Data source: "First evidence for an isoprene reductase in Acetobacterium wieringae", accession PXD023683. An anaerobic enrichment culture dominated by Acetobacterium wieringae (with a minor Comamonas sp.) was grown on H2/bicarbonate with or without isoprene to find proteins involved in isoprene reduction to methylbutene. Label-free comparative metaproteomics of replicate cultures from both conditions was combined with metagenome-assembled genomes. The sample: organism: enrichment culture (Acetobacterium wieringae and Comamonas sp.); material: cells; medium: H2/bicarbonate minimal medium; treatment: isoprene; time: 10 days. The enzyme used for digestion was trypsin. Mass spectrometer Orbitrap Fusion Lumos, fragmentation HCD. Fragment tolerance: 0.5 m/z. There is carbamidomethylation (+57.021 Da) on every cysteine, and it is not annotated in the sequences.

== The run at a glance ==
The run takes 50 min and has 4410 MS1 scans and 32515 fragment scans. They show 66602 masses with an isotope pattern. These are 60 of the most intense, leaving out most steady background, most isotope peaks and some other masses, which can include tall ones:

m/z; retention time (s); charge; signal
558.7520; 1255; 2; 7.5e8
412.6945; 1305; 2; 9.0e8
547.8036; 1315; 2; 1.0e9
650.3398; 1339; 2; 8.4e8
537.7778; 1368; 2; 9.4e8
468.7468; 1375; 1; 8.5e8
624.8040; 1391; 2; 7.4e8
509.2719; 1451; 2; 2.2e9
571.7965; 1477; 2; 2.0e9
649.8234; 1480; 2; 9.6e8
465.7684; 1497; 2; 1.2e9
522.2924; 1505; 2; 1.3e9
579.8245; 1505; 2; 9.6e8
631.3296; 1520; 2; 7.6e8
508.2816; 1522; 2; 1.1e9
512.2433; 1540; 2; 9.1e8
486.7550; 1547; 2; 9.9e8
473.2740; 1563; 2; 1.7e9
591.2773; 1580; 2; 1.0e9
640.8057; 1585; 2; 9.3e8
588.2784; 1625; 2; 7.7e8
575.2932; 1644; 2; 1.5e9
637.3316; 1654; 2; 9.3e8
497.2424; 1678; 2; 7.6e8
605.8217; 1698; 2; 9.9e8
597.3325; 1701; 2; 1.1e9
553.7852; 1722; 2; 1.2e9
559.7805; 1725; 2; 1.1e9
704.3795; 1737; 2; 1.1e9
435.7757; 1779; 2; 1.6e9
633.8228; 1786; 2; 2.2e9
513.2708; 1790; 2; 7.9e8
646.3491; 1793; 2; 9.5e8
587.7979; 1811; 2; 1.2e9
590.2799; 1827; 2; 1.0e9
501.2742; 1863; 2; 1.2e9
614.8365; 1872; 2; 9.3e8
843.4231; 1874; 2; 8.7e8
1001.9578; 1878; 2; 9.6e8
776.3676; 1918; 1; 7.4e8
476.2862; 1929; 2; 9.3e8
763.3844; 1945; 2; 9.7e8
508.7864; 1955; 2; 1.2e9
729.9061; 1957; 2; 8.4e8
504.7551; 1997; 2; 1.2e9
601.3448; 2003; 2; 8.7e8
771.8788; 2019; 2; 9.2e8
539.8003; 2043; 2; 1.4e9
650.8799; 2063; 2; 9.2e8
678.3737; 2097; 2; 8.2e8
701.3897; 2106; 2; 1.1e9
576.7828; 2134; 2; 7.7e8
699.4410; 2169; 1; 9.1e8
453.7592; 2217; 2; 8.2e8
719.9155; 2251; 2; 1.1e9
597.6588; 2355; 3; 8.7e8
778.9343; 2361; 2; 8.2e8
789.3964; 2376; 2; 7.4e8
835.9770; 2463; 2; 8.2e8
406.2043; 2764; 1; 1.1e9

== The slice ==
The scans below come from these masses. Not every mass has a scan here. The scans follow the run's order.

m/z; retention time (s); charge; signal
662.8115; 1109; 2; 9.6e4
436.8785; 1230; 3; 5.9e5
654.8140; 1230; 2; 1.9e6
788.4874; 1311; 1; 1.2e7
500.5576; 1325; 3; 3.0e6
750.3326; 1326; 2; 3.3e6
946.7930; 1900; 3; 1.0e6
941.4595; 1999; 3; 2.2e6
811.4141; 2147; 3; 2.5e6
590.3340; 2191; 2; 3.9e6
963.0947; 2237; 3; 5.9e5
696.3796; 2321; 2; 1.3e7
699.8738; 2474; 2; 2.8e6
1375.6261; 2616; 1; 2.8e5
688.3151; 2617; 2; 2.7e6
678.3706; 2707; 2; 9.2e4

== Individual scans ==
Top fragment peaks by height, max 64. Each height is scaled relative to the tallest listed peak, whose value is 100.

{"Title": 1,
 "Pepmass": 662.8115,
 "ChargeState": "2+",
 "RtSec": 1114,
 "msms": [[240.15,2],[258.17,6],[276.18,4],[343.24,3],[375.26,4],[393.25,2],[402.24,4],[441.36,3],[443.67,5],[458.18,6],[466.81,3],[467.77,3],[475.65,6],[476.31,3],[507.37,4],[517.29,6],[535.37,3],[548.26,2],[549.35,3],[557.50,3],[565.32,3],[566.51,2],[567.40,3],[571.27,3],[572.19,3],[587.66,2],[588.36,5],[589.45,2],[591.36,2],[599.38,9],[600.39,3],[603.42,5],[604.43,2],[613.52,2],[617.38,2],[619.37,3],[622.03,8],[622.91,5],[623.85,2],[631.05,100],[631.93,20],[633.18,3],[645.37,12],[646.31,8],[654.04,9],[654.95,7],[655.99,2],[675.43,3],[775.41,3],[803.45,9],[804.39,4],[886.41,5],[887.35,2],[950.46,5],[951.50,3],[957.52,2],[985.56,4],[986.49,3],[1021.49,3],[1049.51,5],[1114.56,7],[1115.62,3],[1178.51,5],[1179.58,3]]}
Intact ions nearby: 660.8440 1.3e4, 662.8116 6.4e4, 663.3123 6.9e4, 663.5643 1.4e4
Candidate sequences:
1. SREQSSQM[Oxidation]VEK (confidence 99%)
Assigned peaks: 258.17 is y2-H2O, 276.18 is y2, 375.26 is y3, 571.27 is b5-NH3, 588.36 is b5, 589.45 is b5 isotope, 619.37 is y10²⁺, 654.04 is p-H2O²⁺, 675.43 is b6, 775.41 is a7, 803.45 is b7, 804.39 is b7 isotope, 950.46 is b8, 951.50 is b8 isotope, 1021.49 is a9, 1049.51 is b9, 1178.51 is b10, 1179.58 is b10 isotope

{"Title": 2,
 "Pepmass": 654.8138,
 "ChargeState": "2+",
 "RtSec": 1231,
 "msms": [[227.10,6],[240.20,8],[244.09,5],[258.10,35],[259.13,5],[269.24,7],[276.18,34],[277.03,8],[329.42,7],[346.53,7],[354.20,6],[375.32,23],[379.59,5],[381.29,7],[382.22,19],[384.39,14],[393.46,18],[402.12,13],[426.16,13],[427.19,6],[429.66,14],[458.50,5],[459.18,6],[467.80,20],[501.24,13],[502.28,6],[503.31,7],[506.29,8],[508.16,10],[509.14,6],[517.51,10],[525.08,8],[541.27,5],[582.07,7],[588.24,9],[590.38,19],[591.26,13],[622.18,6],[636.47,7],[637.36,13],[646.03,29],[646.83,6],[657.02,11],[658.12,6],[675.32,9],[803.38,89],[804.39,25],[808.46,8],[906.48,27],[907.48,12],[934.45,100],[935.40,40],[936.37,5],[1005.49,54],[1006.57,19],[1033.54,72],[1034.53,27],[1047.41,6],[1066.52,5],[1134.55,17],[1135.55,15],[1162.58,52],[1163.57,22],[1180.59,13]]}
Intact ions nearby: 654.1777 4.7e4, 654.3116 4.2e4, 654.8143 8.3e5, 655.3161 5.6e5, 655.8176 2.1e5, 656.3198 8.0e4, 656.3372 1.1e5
Against scan 1, the neutral mass is about 16.00 Da lighter. Shared peaks include that scan's b5, b6, b7, y2 and y3. Moved by the same mass: that scan's b8 to 934.45, b9 to 1033.54, b10 to 1162.58.
Candidate sequences:
1. SREQSSQMVEK (confidence 99%)
Assigned peaks: 227.10 is b2-NH3, 244.09 is b2, 276.18 is y2, 375.32 is y3, 467.80 is b8²⁺, 501.24 is b4, 506.29 is y4, 517.51 is b9²⁺, 588.24 is b5, 646.03 is p-H2O²⁺, 675.32 is b6, 803.38 is b7, 804.39 is b7 isotope, 808.46 is y7, 906.48 is a8, 934.45 is b8, 935.40 is b8 isotope, 1005.49 is a9, 1033.54 is b9, 1034.53 is b9 isotope, 1134.55 is a10, 1162.58 is b10, 1163.57 is b10 isotope

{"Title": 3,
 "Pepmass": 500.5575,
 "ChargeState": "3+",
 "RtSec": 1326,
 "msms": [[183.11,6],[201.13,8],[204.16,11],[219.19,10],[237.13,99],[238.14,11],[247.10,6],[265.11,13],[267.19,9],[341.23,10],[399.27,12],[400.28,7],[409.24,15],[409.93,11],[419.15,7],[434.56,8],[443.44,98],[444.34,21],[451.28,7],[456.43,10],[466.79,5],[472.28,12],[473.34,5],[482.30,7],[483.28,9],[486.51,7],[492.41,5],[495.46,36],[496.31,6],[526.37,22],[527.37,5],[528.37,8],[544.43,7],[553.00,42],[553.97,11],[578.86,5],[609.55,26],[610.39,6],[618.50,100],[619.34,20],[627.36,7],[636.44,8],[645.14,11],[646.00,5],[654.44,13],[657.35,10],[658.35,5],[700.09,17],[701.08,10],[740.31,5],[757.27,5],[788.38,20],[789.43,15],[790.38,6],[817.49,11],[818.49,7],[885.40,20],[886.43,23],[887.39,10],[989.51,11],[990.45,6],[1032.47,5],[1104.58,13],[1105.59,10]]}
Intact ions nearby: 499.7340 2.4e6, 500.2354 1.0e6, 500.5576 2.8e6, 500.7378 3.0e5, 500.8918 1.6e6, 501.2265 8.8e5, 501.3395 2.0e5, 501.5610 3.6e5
Candidate sequences:
1. TYMDGDYKGQHGK (confidence 99%)
Assigned peaks: 204.16 is y2, 219.19 is y6³⁺, 237.13 is a2, 247.10 is b2-H2O, 265.11 is b2, 341.23 is y3, 409.24 is y7²⁺, 451.28 is y4-H2O, 466.79 is y8²⁺, 483.28 is a4, 495.46 is y9²⁺, 526.37 is y5, 527.37 is y5 isotope, 553.00 is y10²⁺, 609.55 is y11-H2O²⁺, 618.50 is y11²⁺, 654.44 is y6, 700.09 is y12²⁺, 817.49 is y7, 818.49 is y7 isotope, 989.51 is y9, 990.45 is y9 isotope, 1104.58 is y10, 1105.59 is y10 isotope

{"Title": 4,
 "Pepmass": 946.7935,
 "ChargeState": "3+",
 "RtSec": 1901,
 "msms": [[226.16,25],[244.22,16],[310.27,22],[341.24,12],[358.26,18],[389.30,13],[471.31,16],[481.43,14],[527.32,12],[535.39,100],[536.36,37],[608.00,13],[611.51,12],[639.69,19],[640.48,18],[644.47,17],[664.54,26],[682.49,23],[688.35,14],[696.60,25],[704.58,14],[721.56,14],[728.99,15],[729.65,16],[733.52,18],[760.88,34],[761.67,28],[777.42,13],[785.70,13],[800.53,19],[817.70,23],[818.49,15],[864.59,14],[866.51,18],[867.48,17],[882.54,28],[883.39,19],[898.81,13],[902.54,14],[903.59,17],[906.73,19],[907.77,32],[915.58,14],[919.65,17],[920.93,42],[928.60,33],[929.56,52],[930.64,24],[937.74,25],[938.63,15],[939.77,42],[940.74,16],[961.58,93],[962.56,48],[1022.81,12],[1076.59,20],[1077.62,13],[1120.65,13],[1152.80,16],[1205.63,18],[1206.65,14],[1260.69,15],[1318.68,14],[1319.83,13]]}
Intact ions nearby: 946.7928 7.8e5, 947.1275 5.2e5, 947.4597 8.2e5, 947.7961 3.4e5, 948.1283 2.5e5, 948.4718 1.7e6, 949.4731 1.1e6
Candidate sequences:
1. DKNILHM[Oxidation]SHEGLELEDPSLEPQYK (confidence 99%)
Assigned peaks: 226.16 is b2-H2O, 244.22 is b2, 310.27 is y2, 341.24 is b3-NH3, 358.26 is b3, 389.30 is y6²⁺, 471.31 is b4, 481.43 is y8²⁺, 535.39 is y4, 536.36 is y4 isotope, 611.51 is b10²⁺, 664.54 is y5, 696.60 is b12²⁺, 721.56 is b6, 760.88 is b13²⁺, 777.42 is y6, 817.70 is b14²⁺, 864.59 is y7, 939.77 is b16²⁺, 961.58 is y8, 962.56 is y8 isotope, 1076.59 is y9, 1077.62 is y9 isotope, 1152.80 is b20²⁺, 1205.63 is y10, 1206.65 is y10 isotope, 1260.69 is b11-H2O, 1318.68 is y11, 1319.83 is y11 isotope

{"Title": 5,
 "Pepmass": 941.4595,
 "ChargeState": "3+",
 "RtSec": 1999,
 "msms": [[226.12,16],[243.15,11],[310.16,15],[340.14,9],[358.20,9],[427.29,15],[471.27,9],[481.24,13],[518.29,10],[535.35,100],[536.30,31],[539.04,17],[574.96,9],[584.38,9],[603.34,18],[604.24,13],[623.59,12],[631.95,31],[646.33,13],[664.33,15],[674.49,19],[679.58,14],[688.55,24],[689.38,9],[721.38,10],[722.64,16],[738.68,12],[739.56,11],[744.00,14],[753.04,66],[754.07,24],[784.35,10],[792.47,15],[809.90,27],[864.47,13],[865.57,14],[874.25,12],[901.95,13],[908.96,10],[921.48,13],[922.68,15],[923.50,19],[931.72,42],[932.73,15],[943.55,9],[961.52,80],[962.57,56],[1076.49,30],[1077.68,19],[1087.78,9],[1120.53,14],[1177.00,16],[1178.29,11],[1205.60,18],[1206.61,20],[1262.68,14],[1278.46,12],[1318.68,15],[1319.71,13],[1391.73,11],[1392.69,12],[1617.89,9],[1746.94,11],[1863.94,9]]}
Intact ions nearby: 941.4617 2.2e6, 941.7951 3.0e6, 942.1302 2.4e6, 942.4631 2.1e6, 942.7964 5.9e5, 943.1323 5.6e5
Relative to scan 4, this peptide measures about 16.00 Da lighter. Recurring here: that scan's b6, y2, y4, y5, y7, y8, y8²⁺ and y11. Shifted by that mass, divided by the ion's charge: scan 4's b12²⁺ to 688.55, b13²⁺ to 753.04, b16²⁺ to 931.72.
Candidate sequences:
1. DKNILHMSHEGLELEDPSLEPQYK (confidence 99%)
Assigned peaks: 226.12 is b2-H2O, 310.16 is y2, 340.14 is b3-H2O, 358.20 is b3, 471.27 is b4, 481.24 is y8²⁺, 518.29 is y4-NH3, 535.35 is y4, 536.30 is y4 isotope, 539.04 is b9²⁺ or y9²⁺, 584.38 is b5, 603.34 is b10²⁺ or y10²⁺, 631.95 is b11²⁺, 646.33 is y5-H2O, 664.33 is y5, 679.58 is b12-H2O²⁺, 688.55 is b12²⁺, 721.38 is b6, 744.00 is b13-H2O²⁺, 753.04 is b13²⁺, 809.90 is y14²⁺ or b14²⁺, 864.47 is y7, 874.25 is y15²⁺ or b15²⁺, 921.48 is b8-H2O, 922.68 is b16-H2O²⁺, 931.72 is b16²⁺, 943.55 is y8-H2O, 961.52 is y8, 962.57 is y8 isotope, 1076.49 is y9 or b9, 1177.00 is y20²⁺, 1205.60 is y10 or b10, 1262.68 is b11, 1318.68 is y11, 1319.71 is y11 isotope, 1617.89 is y14 or b14, 1746.94 is y15 or b15

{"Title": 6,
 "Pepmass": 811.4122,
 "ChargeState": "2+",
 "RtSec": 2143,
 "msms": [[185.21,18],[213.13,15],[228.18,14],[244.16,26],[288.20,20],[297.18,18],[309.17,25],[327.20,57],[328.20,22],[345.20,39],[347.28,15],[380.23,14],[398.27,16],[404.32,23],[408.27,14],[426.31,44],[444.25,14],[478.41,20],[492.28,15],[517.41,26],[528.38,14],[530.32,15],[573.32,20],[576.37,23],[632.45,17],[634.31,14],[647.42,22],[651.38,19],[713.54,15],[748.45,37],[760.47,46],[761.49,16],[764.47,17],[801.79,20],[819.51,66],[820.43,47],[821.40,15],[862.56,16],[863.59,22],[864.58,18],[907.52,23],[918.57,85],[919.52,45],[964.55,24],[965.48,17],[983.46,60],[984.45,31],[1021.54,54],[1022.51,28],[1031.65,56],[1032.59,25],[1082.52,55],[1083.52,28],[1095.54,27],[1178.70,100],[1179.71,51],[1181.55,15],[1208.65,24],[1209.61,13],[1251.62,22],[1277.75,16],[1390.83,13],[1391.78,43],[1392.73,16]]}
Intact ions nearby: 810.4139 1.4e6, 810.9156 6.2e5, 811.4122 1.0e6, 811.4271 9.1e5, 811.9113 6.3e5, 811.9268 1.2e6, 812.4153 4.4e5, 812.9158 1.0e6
Candidate sequences: unassigned

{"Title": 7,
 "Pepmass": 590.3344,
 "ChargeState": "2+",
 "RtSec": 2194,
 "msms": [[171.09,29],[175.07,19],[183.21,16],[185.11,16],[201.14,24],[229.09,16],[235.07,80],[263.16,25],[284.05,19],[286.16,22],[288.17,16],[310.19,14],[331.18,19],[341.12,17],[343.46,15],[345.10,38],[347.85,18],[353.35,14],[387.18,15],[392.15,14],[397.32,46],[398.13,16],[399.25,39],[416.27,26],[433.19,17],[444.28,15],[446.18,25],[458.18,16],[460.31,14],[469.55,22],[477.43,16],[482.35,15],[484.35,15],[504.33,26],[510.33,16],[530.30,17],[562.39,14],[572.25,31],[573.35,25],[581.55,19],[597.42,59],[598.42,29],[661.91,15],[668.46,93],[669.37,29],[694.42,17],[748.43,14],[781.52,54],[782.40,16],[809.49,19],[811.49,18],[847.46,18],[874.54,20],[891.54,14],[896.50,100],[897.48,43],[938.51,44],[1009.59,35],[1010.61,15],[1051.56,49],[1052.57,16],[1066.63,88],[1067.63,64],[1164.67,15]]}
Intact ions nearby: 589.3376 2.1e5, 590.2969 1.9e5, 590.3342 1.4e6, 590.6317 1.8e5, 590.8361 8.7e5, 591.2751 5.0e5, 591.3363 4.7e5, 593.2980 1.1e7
Candidate sequences:
1. IGLDIASISYK (confidence 99%)
Assigned peaks: 171.09 is b2, 310.19 is y2, 397.32 is y3, 398.13 is y3 isotope, 399.25 is b4, 484.35 is a5, 510.33 is y4, 581.55 is p-H2O²⁺, 597.42 is y5, 598.42 is y5 isotope, 668.46 is y6, 669.37 is y6 isotope, 781.52 is y7, 782.40 is y7 isotope, 896.50 is y8, 897.48 is y8 isotope, 1009.59 is y9, 1010.61 is y9 isotope, 1066.63 is y10, 1067.63 is y10 isotope

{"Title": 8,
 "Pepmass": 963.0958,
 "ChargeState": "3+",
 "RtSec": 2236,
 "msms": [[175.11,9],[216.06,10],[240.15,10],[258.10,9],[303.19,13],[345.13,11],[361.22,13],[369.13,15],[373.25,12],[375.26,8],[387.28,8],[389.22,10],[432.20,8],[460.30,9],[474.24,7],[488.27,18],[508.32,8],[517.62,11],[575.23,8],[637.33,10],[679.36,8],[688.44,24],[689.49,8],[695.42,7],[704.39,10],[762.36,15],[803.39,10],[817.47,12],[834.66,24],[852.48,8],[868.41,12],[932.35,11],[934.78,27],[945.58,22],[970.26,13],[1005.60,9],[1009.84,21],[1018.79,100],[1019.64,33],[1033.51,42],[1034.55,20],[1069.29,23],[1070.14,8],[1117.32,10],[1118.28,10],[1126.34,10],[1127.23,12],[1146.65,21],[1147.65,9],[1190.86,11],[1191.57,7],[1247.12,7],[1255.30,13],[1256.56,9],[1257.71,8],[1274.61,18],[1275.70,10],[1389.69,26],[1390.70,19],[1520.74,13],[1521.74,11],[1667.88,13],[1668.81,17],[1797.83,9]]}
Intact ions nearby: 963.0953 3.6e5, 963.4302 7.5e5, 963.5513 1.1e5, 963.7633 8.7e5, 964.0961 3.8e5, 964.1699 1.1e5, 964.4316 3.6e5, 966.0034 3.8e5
Candidate sequences:
1. YSQEENTPAAEFMDQLTEDQKEQR (confidence 99%)
Assigned peaks: 175.11 is y1, 303.19 is y2, 361.22 is b3-H2O, 432.20 is y3, 508.32 is b4, 637.33 is b5, 679.36 is y17³⁺, 688.44 is y5, 689.49 is y5 isotope, 695.42 is y11²⁺, 803.39 is y6, 834.66 is y13²⁺, 852.48 is b7, 932.35 is b8-NH3 or y7, 934.78 is y15²⁺, 970.26 is y16²⁺, 1018.79 is y17²⁺, 1033.51 is y8, 1034.55 is y8 isotope, 1069.29 is y18²⁺, 1126.34 is y19²⁺, 1146.65 is y9, 1147.65 is y9 isotope, 1190.86 is y20²⁺, 1255.30 is y21²⁺, 1256.56 is y10-H2O, 1274.61 is y10, 1275.70 is y10 isotope, 1389.69 is y11, 1390.70 is y11 isotope, 1520.74 is y12, 1521.74 is y12 isotope, 1667.88 is y13

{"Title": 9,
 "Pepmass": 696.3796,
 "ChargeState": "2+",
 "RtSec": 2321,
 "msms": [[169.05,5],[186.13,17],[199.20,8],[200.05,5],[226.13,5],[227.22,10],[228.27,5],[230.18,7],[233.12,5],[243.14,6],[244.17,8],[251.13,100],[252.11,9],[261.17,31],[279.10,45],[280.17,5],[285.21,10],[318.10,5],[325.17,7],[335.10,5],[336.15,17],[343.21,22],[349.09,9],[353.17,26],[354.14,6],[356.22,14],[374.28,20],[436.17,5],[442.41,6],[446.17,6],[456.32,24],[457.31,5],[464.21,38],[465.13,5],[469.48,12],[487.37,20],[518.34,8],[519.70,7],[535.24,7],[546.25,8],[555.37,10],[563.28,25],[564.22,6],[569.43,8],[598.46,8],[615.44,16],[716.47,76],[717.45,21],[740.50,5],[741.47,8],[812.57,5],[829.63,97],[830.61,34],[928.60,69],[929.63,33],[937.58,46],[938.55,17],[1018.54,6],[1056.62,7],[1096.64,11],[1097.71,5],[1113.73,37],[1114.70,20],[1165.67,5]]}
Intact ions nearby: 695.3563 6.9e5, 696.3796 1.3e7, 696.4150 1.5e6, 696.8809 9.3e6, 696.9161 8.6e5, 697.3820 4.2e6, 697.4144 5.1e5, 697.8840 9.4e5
Candidate sequences:
1. DYGQVITQLINK (confidence 99%)
Assigned peaks: 243.14 is y2-H2O, 244.17 is y2-NH3, 251.13 is a2, 261.17 is y2, 279.10 is b2, 318.10 is b3-H2O, 336.15 is b3, 356.22 is y3-H2O, 374.28 is y3, 436.17 is a4, 446.17 is b4-H2O, 464.21 is b4, 465.13 is b4 isotope, 487.37 is y4, 535.24 is a5, 546.25 is b5-NH3, 563.28 is b5, 564.22 is b5 isotope, 598.46 is y5-NH3, 615.44 is y5, 716.47 is y6, 717.45 is y6 isotope, 812.57 is y7-NH3, 829.63 is y7, 830.61 is y7 isotope, 928.60 is y8, 929.63 is y8 isotope, 1018.54 is b9, 1056.62 is y9, 1096.64 is y10-NH3, 1097.71 is y10-NH3 isotope, 1113.73 is y10, 1114.70 is y10 isotope

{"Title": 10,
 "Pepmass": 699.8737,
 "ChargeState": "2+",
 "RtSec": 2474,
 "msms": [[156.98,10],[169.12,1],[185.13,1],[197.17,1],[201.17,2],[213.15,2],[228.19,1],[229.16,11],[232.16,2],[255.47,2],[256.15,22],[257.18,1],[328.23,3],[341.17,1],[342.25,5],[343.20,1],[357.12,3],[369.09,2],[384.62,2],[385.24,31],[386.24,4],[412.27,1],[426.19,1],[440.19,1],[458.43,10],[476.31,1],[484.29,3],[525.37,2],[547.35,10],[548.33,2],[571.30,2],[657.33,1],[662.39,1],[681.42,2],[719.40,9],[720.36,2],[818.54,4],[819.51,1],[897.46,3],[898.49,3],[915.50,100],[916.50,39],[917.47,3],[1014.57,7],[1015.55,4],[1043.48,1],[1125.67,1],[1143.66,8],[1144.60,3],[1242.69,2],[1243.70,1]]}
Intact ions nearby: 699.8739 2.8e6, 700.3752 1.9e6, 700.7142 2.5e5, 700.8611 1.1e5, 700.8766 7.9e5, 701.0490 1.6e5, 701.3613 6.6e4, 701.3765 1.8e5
Candidate sequences:
1. [Carbamyl]-IVEVPVGDAMIGR (confidence 85%)
Assigned peaks: 156.98 is b1, 232.16 is y2, 256.15 is b2, 328.23 is y3-NH3, 357.12 is a3, 385.24 is b3, 386.24 is b3 isotope, 458.43 is y9²⁺, 476.31 is y4, 484.29 is b4, 547.35 is y5, 548.33 is y5 isotope, 719.40 is y7, 720.36 is y7 isotope, 818.54 is y8, 819.51 is y8 isotope, 897.46 is y9-H2O, 898.49 is y9-NH3, 915.50 is y9, 916.50 is y9 isotope, 1014.57 is y10, 1015.55 is y10 isotope, 1143.66 is y11, 1144.60 is y11 isotope, 1242.69 is y12, 1243.70 is y12 isotope

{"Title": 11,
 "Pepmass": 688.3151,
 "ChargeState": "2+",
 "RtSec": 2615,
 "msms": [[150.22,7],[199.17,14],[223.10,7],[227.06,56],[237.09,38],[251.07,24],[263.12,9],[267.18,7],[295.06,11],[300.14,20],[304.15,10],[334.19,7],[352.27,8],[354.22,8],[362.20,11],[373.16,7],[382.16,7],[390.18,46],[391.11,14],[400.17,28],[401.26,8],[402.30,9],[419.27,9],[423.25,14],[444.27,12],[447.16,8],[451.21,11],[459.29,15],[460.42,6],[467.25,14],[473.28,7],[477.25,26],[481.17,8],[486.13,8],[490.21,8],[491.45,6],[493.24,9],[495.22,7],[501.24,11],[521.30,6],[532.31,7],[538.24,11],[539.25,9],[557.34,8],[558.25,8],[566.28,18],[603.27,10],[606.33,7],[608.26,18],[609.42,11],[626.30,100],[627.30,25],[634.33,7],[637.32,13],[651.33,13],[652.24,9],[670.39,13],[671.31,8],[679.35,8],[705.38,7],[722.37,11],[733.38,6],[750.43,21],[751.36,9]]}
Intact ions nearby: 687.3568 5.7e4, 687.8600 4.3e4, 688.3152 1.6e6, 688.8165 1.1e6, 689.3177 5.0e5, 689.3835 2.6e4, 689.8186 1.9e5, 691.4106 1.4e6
Candidate sequences:
1. LADFFGVPEYSM (confidence 99%)
Assigned peaks: 150.22 is y1, 237.09 is y2, 300.14 is b3, 382.16 is y3-H2O, 400.17 is y3, 401.26 is y3 isotope, 419.27 is a4, 447.16 is b4, 566.28 is a5, 608.26 is y5-H2O, 626.30 is y5, 627.30 is y5 isotope, 634.33 is b6-NH3, 651.33 is b6, 679.35 is p-H2O²⁺, 733.38 is b7-NH3, 750.43 is b7, 751.36 is b7 isotope

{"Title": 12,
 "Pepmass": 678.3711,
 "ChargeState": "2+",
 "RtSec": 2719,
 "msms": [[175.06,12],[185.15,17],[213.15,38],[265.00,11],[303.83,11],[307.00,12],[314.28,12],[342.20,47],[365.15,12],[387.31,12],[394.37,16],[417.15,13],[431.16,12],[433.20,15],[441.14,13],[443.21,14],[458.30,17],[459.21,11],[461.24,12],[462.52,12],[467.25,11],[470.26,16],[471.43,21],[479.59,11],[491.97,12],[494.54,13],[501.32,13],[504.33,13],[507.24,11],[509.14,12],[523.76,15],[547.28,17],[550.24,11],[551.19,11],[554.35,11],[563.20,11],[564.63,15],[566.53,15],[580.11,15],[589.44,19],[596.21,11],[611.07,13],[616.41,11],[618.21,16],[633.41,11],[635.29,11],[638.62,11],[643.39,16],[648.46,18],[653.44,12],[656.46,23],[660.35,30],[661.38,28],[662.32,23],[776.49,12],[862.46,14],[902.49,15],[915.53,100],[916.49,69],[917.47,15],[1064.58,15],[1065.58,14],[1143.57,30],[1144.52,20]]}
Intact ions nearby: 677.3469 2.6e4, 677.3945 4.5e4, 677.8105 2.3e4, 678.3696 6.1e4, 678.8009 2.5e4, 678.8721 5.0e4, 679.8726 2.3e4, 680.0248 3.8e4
Against scan 10, the neutral mass is about 43.01 Da lighter. Recurring here: scan 10's y5, y9 and y11. Shifted by that mass: that scan's b2 to 213.15, b3 to 342.20, b4 to 441.14.
Candidate sequences:
1. IVEVPVGDAMIGR (confidence 99%)
Assigned peaks: 175.06 is y1, 185.15 is a2, 213.15 is b2, 314.28 is a3, 342.20 is b3, 441.14 is b4, 458.30 is y9²⁺ or y4-H2O, 547.28 is y5, 662.32 is y6, 862.46 is b9-H2O, 915.53 is y9, 916.49 is y9 isotope, 1143.57 is y11, 1144.52 is y11 isotope

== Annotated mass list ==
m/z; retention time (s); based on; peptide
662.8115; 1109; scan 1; SREQSSQM[Oxidation]VEK
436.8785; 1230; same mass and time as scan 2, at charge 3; SREQSSQMVEK
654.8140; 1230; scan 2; SREQSSQMVEK
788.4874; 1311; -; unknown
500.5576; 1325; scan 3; TYMDGDYKGQHGK
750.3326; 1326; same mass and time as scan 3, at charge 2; TYMDGDYKGQHGK
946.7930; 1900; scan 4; DKNILHM[Oxidation]SHEGLELEDPSLEPQYK
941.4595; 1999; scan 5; DKNILHMSHEGLELEDPSLEPQYK
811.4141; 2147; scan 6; unknown
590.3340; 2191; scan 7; IGLDIASISYK
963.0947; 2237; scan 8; YSQEENTPAAEFMDQLTEDQKEQR
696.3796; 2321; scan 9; DYGQVITQLINK
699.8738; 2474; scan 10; [Carbamyl]-IVEVPVGDAMIGR
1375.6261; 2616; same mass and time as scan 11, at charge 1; LADFFGVPEYSM
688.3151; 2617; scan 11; LADFFGVPEYSM
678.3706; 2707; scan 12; IVEVPVGDAMIGR